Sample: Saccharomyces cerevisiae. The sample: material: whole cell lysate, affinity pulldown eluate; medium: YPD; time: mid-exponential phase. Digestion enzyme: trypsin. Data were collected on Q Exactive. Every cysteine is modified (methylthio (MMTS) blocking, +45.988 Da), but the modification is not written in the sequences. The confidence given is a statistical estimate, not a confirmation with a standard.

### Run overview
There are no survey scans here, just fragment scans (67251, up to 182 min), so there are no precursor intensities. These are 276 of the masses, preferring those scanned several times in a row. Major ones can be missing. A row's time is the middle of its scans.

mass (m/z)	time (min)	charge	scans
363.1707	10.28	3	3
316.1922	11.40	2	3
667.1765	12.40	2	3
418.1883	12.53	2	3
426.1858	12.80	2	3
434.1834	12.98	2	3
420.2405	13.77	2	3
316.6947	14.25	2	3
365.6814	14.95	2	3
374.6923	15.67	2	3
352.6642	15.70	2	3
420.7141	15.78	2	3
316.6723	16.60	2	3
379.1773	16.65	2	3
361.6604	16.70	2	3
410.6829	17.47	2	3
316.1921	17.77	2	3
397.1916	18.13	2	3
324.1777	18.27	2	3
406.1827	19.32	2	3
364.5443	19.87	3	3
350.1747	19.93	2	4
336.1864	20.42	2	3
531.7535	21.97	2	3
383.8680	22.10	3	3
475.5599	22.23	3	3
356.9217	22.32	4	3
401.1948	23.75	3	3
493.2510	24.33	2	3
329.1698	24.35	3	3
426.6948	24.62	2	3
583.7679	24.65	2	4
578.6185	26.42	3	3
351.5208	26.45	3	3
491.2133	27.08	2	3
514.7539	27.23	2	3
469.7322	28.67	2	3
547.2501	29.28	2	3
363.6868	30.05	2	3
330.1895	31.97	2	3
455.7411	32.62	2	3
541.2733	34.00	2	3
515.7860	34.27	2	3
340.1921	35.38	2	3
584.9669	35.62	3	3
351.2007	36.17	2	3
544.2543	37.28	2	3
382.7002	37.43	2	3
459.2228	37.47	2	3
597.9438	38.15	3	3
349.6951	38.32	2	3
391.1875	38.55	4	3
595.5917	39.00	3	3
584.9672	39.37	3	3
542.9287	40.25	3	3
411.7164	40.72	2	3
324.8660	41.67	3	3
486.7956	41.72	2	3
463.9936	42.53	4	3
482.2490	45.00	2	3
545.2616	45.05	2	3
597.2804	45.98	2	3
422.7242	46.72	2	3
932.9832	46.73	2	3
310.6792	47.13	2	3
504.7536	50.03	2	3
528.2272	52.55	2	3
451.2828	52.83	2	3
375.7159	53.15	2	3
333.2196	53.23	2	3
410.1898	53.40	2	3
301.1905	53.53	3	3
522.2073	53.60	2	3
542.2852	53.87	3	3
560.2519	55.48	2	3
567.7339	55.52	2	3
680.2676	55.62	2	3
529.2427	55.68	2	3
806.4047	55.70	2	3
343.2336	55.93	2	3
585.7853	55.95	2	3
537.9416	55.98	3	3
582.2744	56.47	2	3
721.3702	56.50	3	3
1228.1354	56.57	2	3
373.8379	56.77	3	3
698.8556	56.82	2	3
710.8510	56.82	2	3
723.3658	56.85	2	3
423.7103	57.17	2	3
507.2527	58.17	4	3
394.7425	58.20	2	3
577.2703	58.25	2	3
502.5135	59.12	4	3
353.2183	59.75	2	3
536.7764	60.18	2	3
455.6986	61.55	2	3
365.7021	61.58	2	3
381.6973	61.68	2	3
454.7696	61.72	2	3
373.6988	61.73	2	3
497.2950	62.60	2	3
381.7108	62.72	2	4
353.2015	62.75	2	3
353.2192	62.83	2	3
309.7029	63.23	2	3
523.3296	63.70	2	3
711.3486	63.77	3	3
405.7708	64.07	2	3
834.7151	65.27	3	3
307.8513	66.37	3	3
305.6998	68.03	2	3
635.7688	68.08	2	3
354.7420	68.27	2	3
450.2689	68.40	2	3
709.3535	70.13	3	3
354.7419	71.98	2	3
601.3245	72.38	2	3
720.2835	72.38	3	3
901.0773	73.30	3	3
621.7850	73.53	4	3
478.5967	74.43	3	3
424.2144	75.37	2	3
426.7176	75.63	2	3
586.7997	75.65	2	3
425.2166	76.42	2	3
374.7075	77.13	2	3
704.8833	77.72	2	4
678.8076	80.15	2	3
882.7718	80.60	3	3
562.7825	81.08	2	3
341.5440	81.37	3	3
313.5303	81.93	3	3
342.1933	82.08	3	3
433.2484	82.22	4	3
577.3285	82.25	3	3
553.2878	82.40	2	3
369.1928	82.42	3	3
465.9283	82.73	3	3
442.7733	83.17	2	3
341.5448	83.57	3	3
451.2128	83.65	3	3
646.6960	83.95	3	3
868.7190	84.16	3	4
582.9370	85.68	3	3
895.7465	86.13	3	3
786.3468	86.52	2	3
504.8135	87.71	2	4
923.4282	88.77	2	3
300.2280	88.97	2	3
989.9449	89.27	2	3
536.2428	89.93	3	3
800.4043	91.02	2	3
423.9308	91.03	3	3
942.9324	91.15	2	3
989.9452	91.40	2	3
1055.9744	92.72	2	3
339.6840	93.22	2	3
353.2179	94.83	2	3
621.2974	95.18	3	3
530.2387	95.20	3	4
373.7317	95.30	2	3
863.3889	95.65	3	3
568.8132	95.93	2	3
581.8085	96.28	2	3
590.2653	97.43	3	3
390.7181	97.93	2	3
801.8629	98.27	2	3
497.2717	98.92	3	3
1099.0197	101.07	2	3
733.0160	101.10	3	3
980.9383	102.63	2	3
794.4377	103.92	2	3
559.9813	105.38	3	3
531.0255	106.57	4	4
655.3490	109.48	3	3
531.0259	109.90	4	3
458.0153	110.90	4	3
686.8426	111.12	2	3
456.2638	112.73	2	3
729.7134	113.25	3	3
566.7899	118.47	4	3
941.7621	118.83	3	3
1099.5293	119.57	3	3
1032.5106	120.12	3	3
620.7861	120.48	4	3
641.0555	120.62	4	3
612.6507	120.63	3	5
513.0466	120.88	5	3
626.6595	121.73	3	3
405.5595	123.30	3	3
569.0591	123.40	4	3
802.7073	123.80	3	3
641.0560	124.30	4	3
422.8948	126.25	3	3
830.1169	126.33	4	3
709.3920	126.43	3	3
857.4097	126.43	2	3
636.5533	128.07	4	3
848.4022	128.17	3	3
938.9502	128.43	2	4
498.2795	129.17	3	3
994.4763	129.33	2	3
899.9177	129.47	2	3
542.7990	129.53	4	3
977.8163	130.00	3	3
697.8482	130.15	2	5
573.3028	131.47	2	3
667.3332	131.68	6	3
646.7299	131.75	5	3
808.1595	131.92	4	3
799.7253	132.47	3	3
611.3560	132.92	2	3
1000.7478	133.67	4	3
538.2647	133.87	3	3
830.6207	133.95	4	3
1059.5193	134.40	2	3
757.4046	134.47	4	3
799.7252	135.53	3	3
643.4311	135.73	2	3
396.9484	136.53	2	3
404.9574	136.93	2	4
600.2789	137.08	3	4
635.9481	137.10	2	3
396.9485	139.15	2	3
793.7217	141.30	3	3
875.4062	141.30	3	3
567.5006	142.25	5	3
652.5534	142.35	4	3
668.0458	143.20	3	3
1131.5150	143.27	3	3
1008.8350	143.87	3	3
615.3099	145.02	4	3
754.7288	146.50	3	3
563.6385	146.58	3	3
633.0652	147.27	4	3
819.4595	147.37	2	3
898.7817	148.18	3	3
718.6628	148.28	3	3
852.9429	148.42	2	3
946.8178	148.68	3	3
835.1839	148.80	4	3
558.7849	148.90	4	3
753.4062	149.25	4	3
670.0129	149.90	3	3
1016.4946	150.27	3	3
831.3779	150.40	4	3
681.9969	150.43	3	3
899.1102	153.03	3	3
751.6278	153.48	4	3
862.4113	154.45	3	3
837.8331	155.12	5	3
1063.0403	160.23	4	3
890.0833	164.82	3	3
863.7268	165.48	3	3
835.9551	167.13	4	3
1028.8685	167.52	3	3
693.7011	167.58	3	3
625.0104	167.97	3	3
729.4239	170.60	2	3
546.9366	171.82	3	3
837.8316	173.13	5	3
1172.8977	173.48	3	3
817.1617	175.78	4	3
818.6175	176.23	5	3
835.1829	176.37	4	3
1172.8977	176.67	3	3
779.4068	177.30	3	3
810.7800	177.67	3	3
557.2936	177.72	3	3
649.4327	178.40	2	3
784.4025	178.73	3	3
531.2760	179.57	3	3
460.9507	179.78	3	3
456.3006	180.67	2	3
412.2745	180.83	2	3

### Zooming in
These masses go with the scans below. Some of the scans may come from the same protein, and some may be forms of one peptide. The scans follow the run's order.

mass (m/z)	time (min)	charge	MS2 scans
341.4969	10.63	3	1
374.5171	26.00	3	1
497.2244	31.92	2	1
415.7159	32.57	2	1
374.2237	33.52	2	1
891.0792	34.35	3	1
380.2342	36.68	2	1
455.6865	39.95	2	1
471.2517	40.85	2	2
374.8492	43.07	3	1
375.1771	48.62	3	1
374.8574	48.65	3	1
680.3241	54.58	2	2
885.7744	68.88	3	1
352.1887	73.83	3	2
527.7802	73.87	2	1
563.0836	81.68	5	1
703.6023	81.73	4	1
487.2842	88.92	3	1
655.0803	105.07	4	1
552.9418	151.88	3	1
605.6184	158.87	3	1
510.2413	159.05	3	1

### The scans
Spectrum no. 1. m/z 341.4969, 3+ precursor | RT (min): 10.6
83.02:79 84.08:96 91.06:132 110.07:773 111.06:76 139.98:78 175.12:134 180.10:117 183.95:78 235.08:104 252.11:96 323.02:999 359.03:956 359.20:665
Fragment annotation: y1 +R = 175.12; y3 +PS = 359.20; y3^2 = 180.10; b2 +NH = 252.11; b2-17 = 235.08; imm. H = 110.07
Top candidate: NHSTSHPSR
Confidence: high

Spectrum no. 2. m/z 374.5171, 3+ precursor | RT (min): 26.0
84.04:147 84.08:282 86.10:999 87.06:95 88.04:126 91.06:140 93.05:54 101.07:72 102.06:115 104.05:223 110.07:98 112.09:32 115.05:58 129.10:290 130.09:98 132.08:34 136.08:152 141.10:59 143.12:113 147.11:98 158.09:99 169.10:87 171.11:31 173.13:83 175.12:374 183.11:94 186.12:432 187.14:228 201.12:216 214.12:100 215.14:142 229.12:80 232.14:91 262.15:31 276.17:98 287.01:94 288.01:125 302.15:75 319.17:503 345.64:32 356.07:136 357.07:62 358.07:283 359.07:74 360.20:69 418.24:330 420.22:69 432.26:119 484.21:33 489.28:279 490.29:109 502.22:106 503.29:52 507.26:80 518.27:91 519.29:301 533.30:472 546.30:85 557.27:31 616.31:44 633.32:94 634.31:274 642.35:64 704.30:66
Fragment annotation: y1 +R = 175.12; y2 +G = 232.14; y3 +S = 319.17; y4 +V = 418.24; y5 +A = 489.28; b5 = 502.22; b7 +MA = 704.30; y1-17 = 158.09; y3-17 = 302.15; b5-18 = 484.21; imm. K-17 = 84.08; imm. N = 87.06; imm. D = 88.04; imm. M = 104.05; imm. R-17 = 112.09
Top candidate: KSNDGMAVSGR
Confidence: very high

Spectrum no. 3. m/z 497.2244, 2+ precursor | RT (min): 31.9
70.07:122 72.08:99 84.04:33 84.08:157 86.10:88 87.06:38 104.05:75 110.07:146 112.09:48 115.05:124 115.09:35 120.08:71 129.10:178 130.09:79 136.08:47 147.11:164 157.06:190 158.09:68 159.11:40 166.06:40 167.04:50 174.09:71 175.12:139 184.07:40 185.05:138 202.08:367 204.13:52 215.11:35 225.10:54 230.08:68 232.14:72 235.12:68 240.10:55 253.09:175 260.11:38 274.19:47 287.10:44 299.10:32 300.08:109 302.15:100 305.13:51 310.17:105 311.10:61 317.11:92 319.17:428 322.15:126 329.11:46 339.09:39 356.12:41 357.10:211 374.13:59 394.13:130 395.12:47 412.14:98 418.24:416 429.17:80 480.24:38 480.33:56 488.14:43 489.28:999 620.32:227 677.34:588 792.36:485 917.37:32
Compared with scan 2, the neutral mass is about 128.10 Da lighter. Shared peaks include that scan's y1, y2, y3, y4 and y5. Shifted by that mass: scan 2's b5 to 374.13 (b4 here).
Fragment annotation: y1 +R = 175.12; y2 +G = 232.14; y3 +S = 319.17; y4 +V = 418.24; y5 +A = 489.28; y6 +M = 620.32; y7 +G = 677.34; y8 +D = 792.36; b2 +SN = 202.08; b3 +D = 317.11; b4 +G = 374.13; y1-17 = 158.09; y2-17 = 215.11; y3-17 = 302.15; b2-18 = 184.07; b2-17 = 185.05; b3-18 = 299.10; b3-17 = 300.08; b4-18 = 356.12; b4-17 = 357.10; b5-17 = 488.14; a2 = 174.09; int ND = 230.08; int GMA = 260.11; int NDG = 287.10; imm. V = 72.08; imm. N = 87.06; imm. M = 104.05; imm. R-17 = 112.09
Top candidate: SNDGMAVSGR
Confidence: very high

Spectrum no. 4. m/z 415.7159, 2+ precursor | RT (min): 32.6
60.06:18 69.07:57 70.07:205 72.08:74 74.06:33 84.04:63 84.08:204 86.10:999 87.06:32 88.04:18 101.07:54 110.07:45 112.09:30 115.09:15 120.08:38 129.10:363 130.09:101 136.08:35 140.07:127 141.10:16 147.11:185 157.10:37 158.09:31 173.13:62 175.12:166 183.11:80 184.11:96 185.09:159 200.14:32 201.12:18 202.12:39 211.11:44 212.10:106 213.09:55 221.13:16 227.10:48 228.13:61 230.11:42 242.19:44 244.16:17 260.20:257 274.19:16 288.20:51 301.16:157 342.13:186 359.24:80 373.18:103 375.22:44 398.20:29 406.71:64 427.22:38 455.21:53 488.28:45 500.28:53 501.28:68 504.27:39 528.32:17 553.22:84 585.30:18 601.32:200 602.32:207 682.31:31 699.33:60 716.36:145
Fragment annotation: y1 +K = 147.11; y2 +L = 260.20; y3 +D = 375.22; y4 +E = 504.27; y5 +P = 601.32; y5^2 = 301.16; b2 +QT = 230.11; y1-18 = 129.10; y1-17 = 130.09; y2-18 = 242.19; b2-18 = 212.10; b2-17 = 213.09; b5-18 = 553.22; a1 = 101.07; a2 = 202.12; parent-18^2 = 406.71; int PE = 227.10; int PED = 342.13; int PEDL = 455.21; imm. P = 70.07; imm. T = 74.06; imm. E-18 = 84.04; imm. K-17 = 84.08; imm. L/I = 86.10; imm. D = 88.04
Top candidate: QTPEDLK
Confidence: very high

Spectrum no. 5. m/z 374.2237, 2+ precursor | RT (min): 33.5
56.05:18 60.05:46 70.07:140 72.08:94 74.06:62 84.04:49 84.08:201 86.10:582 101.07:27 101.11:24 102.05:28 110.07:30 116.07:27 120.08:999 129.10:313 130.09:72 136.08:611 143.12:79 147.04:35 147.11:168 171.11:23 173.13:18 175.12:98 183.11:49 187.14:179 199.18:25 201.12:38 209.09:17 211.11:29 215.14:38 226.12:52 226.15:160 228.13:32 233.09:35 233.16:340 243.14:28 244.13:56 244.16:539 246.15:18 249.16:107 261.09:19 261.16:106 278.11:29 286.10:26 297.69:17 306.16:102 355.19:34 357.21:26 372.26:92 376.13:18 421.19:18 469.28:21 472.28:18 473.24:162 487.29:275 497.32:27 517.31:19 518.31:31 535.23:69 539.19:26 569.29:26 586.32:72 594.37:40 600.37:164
Fragment annotation: none
Top candidate: no peptide assigned

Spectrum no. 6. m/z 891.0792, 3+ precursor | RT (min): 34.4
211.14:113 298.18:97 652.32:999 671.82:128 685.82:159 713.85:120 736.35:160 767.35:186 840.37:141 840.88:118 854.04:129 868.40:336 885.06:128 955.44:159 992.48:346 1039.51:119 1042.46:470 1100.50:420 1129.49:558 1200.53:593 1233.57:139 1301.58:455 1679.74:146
Fragment annotation: y6 = 652.32; y7 +N(deam) = 767.35; y8 +T = 868.40; y9 +S = 955.44; y10 +S = 1042.46; y11 +S = 1129.49; y12 +A = 1200.53; y13 +T = 1301.58; y17 = 1679.74; y17^2 = 840.37; y22^2 = 1100.50; b2 +LP = 211.14; b3 +S = 298.18; b10 = 992.48; b13 +PSG = 1233.57; b14^2 +H = 685.82; b15^2 +T = 736.35; parent-18^3 = 885.06
Top candidate: LPSSSPHSQAPSGHTASSSTN(deam)TSSTTR
Confidence: very high

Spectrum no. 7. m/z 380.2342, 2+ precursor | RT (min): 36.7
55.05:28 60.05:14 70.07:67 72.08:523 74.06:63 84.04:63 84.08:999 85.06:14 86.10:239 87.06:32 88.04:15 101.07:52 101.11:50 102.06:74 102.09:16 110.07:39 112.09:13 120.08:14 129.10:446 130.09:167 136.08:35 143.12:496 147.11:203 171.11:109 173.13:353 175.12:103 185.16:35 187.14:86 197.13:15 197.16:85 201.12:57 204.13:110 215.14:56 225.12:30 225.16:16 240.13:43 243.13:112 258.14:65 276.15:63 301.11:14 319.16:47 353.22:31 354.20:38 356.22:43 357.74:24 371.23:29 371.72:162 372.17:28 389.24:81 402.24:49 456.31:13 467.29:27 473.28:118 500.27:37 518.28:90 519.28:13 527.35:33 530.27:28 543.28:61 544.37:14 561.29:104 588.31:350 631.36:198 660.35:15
Fragment annotation: y1 +K = 147.11; y3 +EL = 389.24; b2 +GL = 171.11; b3 +S = 258.14; b4 +L = 371.23; b5 +E = 500.27; y1-18 = 129.10; y1-17 = 130.09; b3-18 = 240.13; b4-18 = 353.22; a2 = 143.12; parent-17^2 = 371.72; int LEL = 356.22; imm. S = 60.05; imm. E-18 = 84.04; imm. K-17 = 84.08; imm. L/I = 86.10; imm. K = 101.11; imm. E = 102.06
Top candidate: GLSLELK
Confidence: very low
Close rivals: VASLIEK [very low]

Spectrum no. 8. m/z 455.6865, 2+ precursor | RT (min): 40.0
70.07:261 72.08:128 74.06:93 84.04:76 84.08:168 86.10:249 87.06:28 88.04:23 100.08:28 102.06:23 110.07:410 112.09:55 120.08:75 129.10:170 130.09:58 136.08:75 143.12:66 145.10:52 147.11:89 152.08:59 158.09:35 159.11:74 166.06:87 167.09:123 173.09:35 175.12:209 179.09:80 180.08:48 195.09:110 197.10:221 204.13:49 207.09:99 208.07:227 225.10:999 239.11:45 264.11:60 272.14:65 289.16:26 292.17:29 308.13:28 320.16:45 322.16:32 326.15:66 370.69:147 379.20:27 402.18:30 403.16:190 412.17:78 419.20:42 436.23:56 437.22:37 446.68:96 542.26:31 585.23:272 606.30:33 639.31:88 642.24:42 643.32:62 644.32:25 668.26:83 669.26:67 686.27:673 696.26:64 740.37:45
Fragment annotation: y1 +R = 175.12; y2 +N = 289.16; y3 +F = 436.23; y4 +C = 585.23; y5 +T = 686.27; y6^2 +H = 412.17; b2 +SH = 225.10; b3 +T = 326.15; y1-17 = 158.09; y2-17 = 272.14; y3-17 = 419.20; y5-18 = 668.26; y6-18^2 = 403.16; b2-18 = 207.09; b3-18 = 308.13; a2 = 197.10; parent-18^2 = 446.68; int HT = 239.11; imm. T = 74.06; imm. N = 87.06; imm. H = 110.07; imm. R-17 = 112.09; imm. F = 120.08
Top candidate: SHTCFNR
Confidence: very high

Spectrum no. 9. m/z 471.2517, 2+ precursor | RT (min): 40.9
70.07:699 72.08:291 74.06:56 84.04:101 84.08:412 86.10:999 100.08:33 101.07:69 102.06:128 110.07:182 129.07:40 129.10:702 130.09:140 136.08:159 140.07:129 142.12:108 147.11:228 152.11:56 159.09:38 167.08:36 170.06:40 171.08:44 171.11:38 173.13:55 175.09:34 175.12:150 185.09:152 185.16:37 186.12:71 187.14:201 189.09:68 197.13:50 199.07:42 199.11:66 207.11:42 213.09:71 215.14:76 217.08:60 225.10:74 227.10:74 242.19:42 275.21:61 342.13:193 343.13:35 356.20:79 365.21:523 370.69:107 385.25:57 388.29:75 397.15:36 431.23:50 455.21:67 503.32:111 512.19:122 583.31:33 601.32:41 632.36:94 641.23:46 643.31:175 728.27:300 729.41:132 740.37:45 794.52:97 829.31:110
Fragment annotation: y1 +K = 147.11; y2 +K = 275.21; y3 +L = 388.29; y4 +D = 503.32; y5 +E = 632.36; y6 +P = 729.41; y6^2 = 365.21; b2 +(pyro)-QT = 213.09; y1-18 = 129.10; y1-17 = 130.09; y6-18^2 = 356.20; a1 = 84.04; a2 = 185.09; int PED = 342.13; int PEDL = 455.21; imm. P = 70.07; imm. T = 74.06; imm. K-17 = 84.08; imm. L/I = 86.10; imm. Q = 101.07; imm. E = 102.06
Top candidate: (pyro)-QTPEDLKK
Confidence: very high

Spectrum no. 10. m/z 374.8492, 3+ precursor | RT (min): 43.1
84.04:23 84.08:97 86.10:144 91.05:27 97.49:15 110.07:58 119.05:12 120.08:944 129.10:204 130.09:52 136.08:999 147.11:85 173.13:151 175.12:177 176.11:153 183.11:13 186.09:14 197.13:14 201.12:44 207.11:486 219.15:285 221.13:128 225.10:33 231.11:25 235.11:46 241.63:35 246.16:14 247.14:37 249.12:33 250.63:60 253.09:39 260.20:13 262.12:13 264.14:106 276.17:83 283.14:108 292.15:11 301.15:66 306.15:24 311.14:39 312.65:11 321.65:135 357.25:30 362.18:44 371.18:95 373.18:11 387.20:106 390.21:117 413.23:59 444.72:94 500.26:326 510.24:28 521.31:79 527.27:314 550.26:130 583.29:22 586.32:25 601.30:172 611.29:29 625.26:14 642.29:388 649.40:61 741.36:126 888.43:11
Fragment annotation: y1 +R = 175.12; y2 +T = 276.17; y3 +N = 390.21; y4 +H = 527.27; y4^2 = 264.14; y5 +D = 642.29; y5^2 = 321.65; y6 +V = 741.36; y6^2 = 371.18; y7 +F = 888.43; y7^2 = 444.72; b2 +AY = 235.11; y3-17 = 373.18; y4-17 = 510.24; y5-17 = 625.26; y5-18^2 = 312.65; y6-18^2 = 362.18; a2 = 207.11; int FV-28 = 219.15; int DH-28 = 225.10; int FV = 247.14; int DH = 253.09; int YF-28 = 283.14; int YF = 311.14; imm. H = 110.07; imm. F = 120.08; imm. Y = 136.08
Top candidate: AYFVDHNTR
Confidence: very high

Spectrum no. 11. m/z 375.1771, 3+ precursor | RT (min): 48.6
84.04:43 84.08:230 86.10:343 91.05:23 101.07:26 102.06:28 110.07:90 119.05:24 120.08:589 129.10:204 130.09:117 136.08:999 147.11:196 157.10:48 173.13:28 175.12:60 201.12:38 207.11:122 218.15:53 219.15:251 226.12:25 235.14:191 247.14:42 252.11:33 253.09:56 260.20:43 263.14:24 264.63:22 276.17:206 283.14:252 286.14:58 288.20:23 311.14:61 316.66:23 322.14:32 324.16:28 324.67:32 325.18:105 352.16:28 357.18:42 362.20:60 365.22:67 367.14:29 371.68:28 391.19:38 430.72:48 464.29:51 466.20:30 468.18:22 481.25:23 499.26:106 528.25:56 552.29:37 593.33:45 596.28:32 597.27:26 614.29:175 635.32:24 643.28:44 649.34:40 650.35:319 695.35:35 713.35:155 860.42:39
Compared with scan 10, this peptide measures about 0.98 Da heavier. The peaks in common include scan 10's y1 and y2. Moved by the same mass, divided by the ion's charge: scan 10's y3 to 391.19, y4 to 528.25, y4^2 to 264.63, y5 to 643.28, y5^2 to 322.14.
Fragment annotation: y1 +R = 175.12; y2 +T = 276.17; y3 +N(deam) = 391.19; y4 +H = 528.25; y4^2 = 264.63; y5 +D = 643.28; y5^2 = 322.14; y6^2 +V = 371.68; b4 = 481.25; b5 +D = 596.28; b8-18^2 = 466.20; a2 = 207.11; int VDH = 352.16; imm. H = 110.07; imm. F = 120.08; imm. Y = 136.08
Top candidate: AYFVDHN(deam)TR
Confidence: moderate

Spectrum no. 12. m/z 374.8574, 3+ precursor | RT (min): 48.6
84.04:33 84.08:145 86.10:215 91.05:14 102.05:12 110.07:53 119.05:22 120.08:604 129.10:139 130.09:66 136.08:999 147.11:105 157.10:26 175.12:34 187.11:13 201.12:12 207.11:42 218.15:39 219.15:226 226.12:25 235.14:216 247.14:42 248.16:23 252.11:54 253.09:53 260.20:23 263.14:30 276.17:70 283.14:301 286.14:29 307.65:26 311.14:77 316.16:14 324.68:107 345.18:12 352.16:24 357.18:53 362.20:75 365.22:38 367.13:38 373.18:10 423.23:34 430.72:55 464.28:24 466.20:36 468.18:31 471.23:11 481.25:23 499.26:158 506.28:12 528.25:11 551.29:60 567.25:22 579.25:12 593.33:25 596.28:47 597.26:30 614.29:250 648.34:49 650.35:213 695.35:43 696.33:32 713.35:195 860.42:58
Fragment annotation: y1 +K = 147.11; y2 +T = 248.16; y3 +N = 362.20; y4 +H = 499.26; y5 +D = 614.29; y5^2 = 307.65; y6 +V = 713.35; y6^2 = 357.18; y7 +F = 860.42; y7^2 = 430.72; b2 +VY = 263.14; y1-18 = 129.10; y1-17 = 130.09; y3-17 = 345.18; y4-18 = 481.25; y5-18 = 596.28; y5-17 = 597.26; y6-18 = 695.35; y6-17 = 696.33; a2 = 235.14; int FV-28 = 219.15; int FV = 247.14; int HN = 252.11; int DH = 253.09; int YF-28 = 283.14; int YF = 311.14; int VDH = 352.16; int DHN = 367.13; int VDHN = 466.20; int DHNT = 468.18; imm. K-17 = 84.08; imm. H = 110.07; imm. F = 120.08; imm. Y = 136.08
Top candidate: VYFVDHNTK
Confidence: very high

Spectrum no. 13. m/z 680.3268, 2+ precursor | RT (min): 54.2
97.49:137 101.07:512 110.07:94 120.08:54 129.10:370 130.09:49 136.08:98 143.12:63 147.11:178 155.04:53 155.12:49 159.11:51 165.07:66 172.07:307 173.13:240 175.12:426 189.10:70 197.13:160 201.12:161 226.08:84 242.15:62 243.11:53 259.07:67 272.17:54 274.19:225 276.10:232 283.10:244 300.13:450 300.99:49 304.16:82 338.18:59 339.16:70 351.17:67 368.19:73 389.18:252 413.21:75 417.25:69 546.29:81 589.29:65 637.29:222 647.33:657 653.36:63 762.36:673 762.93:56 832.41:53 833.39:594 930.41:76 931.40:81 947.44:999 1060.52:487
Fragment annotation: y1 +R = 175.12; y2 +E = 304.16; y3 +L = 417.25; y4 +E = 546.29; y5 +T = 647.33; y6 +N(deam) = 762.36; y7 +A = 833.39; y8 +N = 947.44; y9 +L = 1060.52; b2 +GN = 172.07; b3 +Q = 300.13; b4 +L = 413.21; y8-17 = 930.41; b2-17 = 155.04; b3-17 = 283.10; int QL = 242.15; int NQ = 243.11; imm. Q = 101.07; y8-17 iso1 = 931.40
Top candidate: GNQLNAN(deam)TELER
Confidence: very high

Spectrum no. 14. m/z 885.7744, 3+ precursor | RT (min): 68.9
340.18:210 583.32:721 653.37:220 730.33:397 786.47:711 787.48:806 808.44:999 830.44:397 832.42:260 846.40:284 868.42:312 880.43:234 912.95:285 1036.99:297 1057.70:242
Fragment annotation: y7 = 832.42; y18^2 = 1036.99; b5 = 583.32
Top candidate: RPTLDQTEAERGNQLNANTELER
Confidence: low

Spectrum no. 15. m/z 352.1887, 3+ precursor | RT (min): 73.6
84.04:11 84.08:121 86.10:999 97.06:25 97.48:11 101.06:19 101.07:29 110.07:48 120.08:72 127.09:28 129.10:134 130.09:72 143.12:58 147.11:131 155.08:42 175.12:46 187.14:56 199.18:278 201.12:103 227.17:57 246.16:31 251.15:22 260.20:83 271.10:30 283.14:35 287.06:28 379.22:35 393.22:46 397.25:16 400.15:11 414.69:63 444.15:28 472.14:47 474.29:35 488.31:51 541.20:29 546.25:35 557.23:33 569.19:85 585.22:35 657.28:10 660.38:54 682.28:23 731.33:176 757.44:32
Fragment annotation: y1 +K = 147.11; y2 +I = 260.20; y3 +H = 397.25; y4 +C = 546.25; y6 +GQ = 731.33; y7^2 +P = 414.69; b2 +IL = 227.17; y1-18 = 129.10; y1-17 = 130.09; y5-17 = 657.28; a2 = 199.18; int PG-28 = 127.09; int PG = 155.08; int HI = 251.15; int PGQ = 283.14; int CH = 287.06; int CHI = 400.15; int GQCH = 472.14; int PGQCH = 569.19; int PGQCHI = 682.28; imm. Q-17 = 84.04; imm. K-17 = 84.08; imm. L/I = 86.10; imm. Q = 101.07; imm. H = 110.07
Top candidate: ILPGQCHIK
Confidence: very high

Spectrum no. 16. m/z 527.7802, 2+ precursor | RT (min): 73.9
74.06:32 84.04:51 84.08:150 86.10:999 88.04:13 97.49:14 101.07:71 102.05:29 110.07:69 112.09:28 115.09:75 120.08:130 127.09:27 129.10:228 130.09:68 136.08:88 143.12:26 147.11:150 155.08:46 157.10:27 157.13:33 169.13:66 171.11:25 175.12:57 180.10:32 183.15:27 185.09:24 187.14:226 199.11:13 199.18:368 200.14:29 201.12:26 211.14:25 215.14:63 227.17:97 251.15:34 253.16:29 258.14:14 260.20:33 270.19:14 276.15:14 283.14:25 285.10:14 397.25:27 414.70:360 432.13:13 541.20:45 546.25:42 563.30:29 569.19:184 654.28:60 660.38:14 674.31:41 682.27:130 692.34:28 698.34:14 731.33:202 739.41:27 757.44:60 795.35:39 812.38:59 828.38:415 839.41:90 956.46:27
The same neutral mass as scan 15, in a different charge state and at about the same time. The peaks in common include scan 15's b2, y1, y2, y3, y4, y6 and y7^2.
Fragment annotation: y1 +K = 147.11; y2 +I = 260.20; y3 +H = 397.25; y4 +C = 546.25; y5 +Q = 674.31; y6 +G = 731.33; y7 +P = 828.38; y7^2 = 414.70; b2 +IL = 227.17; y1-18 = 129.10; y1-17 = 130.09; a2 = 199.18; int PG-28 = 127.09; int PG = 155.08; int LP-28 = 183.15; int LP = 211.14; int HI = 251.15; int PGQ = 283.14; int PGQC = 432.13; int PGQCH = 569.19; int PGQCHI = 682.27; imm. Q-17 = 84.04; imm. K-17 = 84.08; imm. L/I = 86.10; imm. Q = 101.07; imm. H = 110.07
Top candidate: ILPGQCHIK
Confidence: very high

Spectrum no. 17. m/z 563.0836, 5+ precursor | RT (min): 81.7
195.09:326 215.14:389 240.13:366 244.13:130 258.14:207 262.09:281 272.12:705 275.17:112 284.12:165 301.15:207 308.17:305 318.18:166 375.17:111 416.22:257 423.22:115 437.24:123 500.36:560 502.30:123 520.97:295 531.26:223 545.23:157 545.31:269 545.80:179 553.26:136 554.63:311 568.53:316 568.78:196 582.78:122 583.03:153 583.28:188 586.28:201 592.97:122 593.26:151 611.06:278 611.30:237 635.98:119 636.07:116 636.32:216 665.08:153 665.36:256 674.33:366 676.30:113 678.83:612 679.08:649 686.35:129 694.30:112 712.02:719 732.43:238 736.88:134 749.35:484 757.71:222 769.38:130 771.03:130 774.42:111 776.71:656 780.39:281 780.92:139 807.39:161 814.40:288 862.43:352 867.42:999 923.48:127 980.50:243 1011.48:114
Fragment annotation: y14^2 = 780.92; y15^3 +T = 554.63; y16^3 +D = 592.97; y17^3 +E = 635.98; y18^3 +D = 674.33; y19^3 +L = 712.02; y20^3 +H = 757.71; y21^3 +G = 776.71; y22^3 +L = 814.40; b3 +VGD = 272.12; y12-17^2 = 686.35; y13-17^2 = 736.88; a3 = 244.13; int LGH = 308.17
Top candidate: VGDVLGHLDEDTATSSGRPREETITR
Confidence: high

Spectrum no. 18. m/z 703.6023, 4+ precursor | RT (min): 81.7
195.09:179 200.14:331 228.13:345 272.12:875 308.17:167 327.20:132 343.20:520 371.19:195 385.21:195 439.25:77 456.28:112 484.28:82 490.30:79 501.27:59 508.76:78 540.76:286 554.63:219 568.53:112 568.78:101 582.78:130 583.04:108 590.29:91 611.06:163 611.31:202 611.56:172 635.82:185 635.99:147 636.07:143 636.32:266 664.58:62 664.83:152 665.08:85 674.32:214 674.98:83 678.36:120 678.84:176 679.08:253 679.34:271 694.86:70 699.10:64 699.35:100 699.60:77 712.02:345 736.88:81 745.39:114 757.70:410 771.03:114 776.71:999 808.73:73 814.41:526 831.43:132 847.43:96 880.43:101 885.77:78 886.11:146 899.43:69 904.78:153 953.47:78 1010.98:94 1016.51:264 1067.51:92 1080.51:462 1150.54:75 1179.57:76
The same neutral mass as scan 17, in a different charge state and at about the same time. The peaks in common include scan 17's b3, y15^3, y17^3, y18^3, y19^3, y20^3, y21^3 and y22^3.
Fragment annotation: y4 = 490.30; y8^2 = 501.27; y12^2 = 694.86; y13^2 +T = 745.39; y15^2 +TA = 831.43; y15^3 = 554.63; y17^2 +ED = 953.47; y17^3 = 635.99; y18^2 +D = 1010.98; y18^3 = 674.32; y19^2 +L = 1067.51; y19^3 = 712.02; y20^3 +H = 757.70; y21^3 +G = 776.71; y22^3 +L = 814.41; y23^3 +V = 847.43; y23^4 = 635.82; y24^3 +D = 885.77; y24^4 = 664.58; y25^3 +G = 904.78; y25^4 = 678.84; b3 +VGD = 272.12; b4 +V = 371.19; b5 +L = 484.28; b7 +GH = 678.36; b11 = 1150.54; y13-17^2 = 736.88; y16-17^2 = 880.43; a4 = 343.20; a5 = 456.28; parent-18^4 = 699.10; parent-17^4 = 699.35; int GH = 195.09; int LGH = 308.17; int GDVL = 385.21; y17^3 iso1 = 636.32; y24^4 iso1 = 664.83; y24^4 iso2 = 665.08; y25^4 iso1 = 679.08; y25^4 iso2 = 679.34; parent-17^4 iso1 = 699.60; y24^3 iso1 = 886.11
Top candidate: VGDVLGHLDEDTATSSGRPREETITR
Confidence: very high

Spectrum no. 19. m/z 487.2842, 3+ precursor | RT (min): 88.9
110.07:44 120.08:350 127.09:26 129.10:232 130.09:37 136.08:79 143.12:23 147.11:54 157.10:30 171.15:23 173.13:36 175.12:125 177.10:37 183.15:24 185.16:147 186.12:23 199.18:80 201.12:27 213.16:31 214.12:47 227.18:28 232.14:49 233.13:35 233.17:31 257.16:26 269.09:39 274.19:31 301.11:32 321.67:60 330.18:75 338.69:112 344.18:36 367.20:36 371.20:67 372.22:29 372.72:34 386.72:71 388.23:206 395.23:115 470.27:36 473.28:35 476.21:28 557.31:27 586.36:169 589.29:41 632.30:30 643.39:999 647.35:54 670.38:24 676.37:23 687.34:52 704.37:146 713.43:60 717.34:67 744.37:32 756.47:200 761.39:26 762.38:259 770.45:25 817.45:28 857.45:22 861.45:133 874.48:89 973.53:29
Fragment annotation: y1 +R = 175.12; y2 +V = 274.19; y3 +N = 388.23; y5 +VV = 586.36; y6 +G = 643.39; y7 +L = 756.47; b2^2 +KK = 129.10; b3 +D = 372.22; b5 +QG = 557.31; b6 +F = 704.37; b7 +L = 817.45; b8 +G = 874.48; y2-17 = 257.16; y3-17 = 371.20; y4-17 = 470.27; b6-17 = 687.34; b6-17^2 = 344.18; b8-17 = 857.45; a6 = 676.37; int GV = 157.10; int VN-28 = 186.12; int VN = 214.12; int DQG = 301.11; imm. F = 120.08
Top candidate: KKDQGFLGVVNVR
Confidence: very high

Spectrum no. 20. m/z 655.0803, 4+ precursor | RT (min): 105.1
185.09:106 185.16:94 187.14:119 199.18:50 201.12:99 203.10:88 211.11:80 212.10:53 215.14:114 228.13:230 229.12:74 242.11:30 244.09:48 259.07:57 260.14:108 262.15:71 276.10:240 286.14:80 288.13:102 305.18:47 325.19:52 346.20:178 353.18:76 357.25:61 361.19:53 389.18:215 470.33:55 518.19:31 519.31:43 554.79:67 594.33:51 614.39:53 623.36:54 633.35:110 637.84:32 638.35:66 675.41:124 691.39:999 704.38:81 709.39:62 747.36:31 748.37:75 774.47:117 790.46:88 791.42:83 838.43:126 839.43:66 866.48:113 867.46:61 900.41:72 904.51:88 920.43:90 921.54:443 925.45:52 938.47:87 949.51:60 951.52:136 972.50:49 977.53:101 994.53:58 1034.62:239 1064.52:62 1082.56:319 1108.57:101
Fragment annotation: y4 = 594.33; y5 +P = 691.39; y5^2 = 346.20; y6 +V = 790.46; y7 +N = 904.51; y16^2 = 949.51; y16^3 = 633.35; y18^2 +DD = 1064.52; y21^3 +TTW = 839.43; b2 +TT = 203.10; b2-18 = 185.09; b3-18 = 286.14; int VPQ = 325.19; int TTW = 389.18; int TWDD = 518.19
Top candidate: TTTWDDPRLPSSLDQNVPQYKR
Confidence: high

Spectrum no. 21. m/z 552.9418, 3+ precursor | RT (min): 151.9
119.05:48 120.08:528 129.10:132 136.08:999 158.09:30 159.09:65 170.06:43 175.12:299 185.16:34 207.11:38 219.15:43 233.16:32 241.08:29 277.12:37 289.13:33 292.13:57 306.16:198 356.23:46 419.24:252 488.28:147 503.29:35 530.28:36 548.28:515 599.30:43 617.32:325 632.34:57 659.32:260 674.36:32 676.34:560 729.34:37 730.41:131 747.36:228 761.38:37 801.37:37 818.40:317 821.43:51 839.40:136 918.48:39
Fragment annotation: y1 +R = 175.12; y2 +M = 306.16; y3 +I = 419.24; y4 +E = 548.28; y5 +Q = 676.34; y6 +Y = 839.40; b3 +KNI = 356.23; b4 +F = 503.29; b5 +E = 632.34; b6 +D = 747.36; b7 +A = 818.40; y1-17 = 158.09; y2-17 = 289.13; y4-18 = 530.28; y5-17 = 659.32; b7-17 = 801.37; int FE = 277.12; int YQ = 292.13; imm. F = 120.08; imm. Y = 136.08
Top candidate: KNIFEDAYQEIMR
Confidence: very high

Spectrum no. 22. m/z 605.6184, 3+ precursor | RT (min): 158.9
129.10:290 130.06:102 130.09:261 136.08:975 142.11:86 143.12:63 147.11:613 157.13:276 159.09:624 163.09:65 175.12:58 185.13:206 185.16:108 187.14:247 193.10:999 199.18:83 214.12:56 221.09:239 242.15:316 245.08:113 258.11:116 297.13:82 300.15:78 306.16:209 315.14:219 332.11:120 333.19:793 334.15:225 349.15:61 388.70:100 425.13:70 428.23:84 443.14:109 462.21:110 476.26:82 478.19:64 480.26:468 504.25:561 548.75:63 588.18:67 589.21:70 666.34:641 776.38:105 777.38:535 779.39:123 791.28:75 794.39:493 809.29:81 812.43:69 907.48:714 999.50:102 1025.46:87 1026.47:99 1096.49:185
Fragment annotation: y1 +K = 147.11; y2 +W = 333.19; y3 +F = 480.26; y4 +W = 666.34; y5 +Q = 794.39; y6 +I = 907.48; b2 +GY = 221.09; b3 +Q = 349.15; b4 +E = 478.19; b7 +SDE = 809.29; y1-18 = 129.10; y1-17 = 130.09; y5-17 = 777.38; b7-18 = 791.28; a2 = 193.10; int IQ = 242.15; int DE = 245.08; int QE = 258.11; int WF-28 = 306.16; int QW = 315.14; int ESD = 332.11; int WF = 334.15; int IQW = 428.23; int QWF = 462.21; imm. Y = 136.08; imm. W = 159.09
Top candidate: GYQESDEVIQWFWK
Confidence: very high

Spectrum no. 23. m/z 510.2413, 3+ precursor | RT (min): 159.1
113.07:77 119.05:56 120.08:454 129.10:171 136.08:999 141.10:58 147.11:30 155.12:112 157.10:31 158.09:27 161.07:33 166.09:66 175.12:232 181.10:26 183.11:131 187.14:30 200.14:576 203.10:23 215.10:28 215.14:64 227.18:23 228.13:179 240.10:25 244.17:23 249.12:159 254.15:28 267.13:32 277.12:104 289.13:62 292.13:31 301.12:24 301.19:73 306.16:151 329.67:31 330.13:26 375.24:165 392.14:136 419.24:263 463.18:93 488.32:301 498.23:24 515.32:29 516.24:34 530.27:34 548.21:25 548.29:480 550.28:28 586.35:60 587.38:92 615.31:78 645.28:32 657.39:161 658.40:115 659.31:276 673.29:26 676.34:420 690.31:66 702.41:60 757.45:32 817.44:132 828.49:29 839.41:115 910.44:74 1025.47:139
Relative to scan 21, the neutral mass is about 128.10 Da lighter. The peaks in common include that scan's y1, y2, y3, y4, y5 and y6. Moved by the same mass: scan 21's b3 to 228.13 (b2 here), b7 to 690.31 (b6 here).
Fragment annotation: y1 +R = 175.12; y2 +M = 306.16; y3 +I = 419.24; y4 +E = 548.29; y5 +Q = 676.34; y6 +Y = 839.41; y7 +A = 910.44; y8 +D = 1025.47; b2 +NI = 228.13; b6 = 690.31; y1-17 = 158.09; y2-17 = 289.13; y4-18 = 530.27; y5-17 = 659.31; y5-18^2 = 329.67; b6-17 = 673.29; a2 = 200.14; int FE-28 = 249.12; int FE = 277.12; int YQ = 292.13; int FED = 392.14; int FEDA = 463.18; imm. F = 120.08; imm. Y = 136.08
Top candidate: NIFEDAYQEIMR
Confidence: very high

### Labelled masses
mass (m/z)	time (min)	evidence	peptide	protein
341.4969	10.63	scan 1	NHSTSHPSR	RSP5
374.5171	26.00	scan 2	KSNDGMAVSGR	RSP5
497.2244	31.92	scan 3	SNDGMAVSGR	RSP5
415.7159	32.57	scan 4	QTPEDLK	RSP5
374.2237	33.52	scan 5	unlabelled	-
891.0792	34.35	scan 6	LPSSSPHSQAPSGHTASSSTN(deam)TSSTTR	RSP5
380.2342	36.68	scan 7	GLSLELK (only a guess)	-
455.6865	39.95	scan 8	SHTCFNR	RSP5
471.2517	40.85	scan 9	(pyro)-QTPEDLKK	RSP5
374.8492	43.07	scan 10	AYFVDHNTR	RSP5
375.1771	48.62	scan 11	AYFVDHN(deam)TR (uncertain)	RSP5, if the peptide is right
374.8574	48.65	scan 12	VYFVDHNTK	RSP5
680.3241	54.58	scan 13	GNQLNAN(deam)TELER	RSP5
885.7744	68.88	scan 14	RPTLDQTEAERGNQLNANTELER (uncertain)	RSP5, if the peptide is right
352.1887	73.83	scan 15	ILPGQCHIK	RSP5
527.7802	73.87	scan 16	ILPGQCHIK	RSP5
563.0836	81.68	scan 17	VGDVLGHLDEDTATSSGRPREETITR	RSP5
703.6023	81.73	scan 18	VGDVLGHLDEDTATSSGRPREETITR	RSP5
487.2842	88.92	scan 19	KKDQGFLGVVNVR	RSP5
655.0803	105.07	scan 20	TTTWDDPRLPSSLDQNVPQYKR	RSP5
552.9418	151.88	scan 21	KNIFEDAYQEIMR	RSP5
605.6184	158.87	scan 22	GYQESDEVIQWFWK	RSP5
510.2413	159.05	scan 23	NIFEDAYQEIMR	RSP5

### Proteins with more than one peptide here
- Scans 1, 2, 3, 4, 6, 8, 9, 10, 12, 13, 15, 16, 17, 18, 19, 20, 21, 22 and 23: 17 peptides of E3 ubiquitin-protein ligase RSP5 (RSP5, P39940). These scans cover residues 78-116, 120-130, 138-164, 175-183, 270-281, 347-355, 403-433, 450-458, 462-482, 707-720 and 774-780 of its 809 residues. Scans 11 and 14 may belong here too.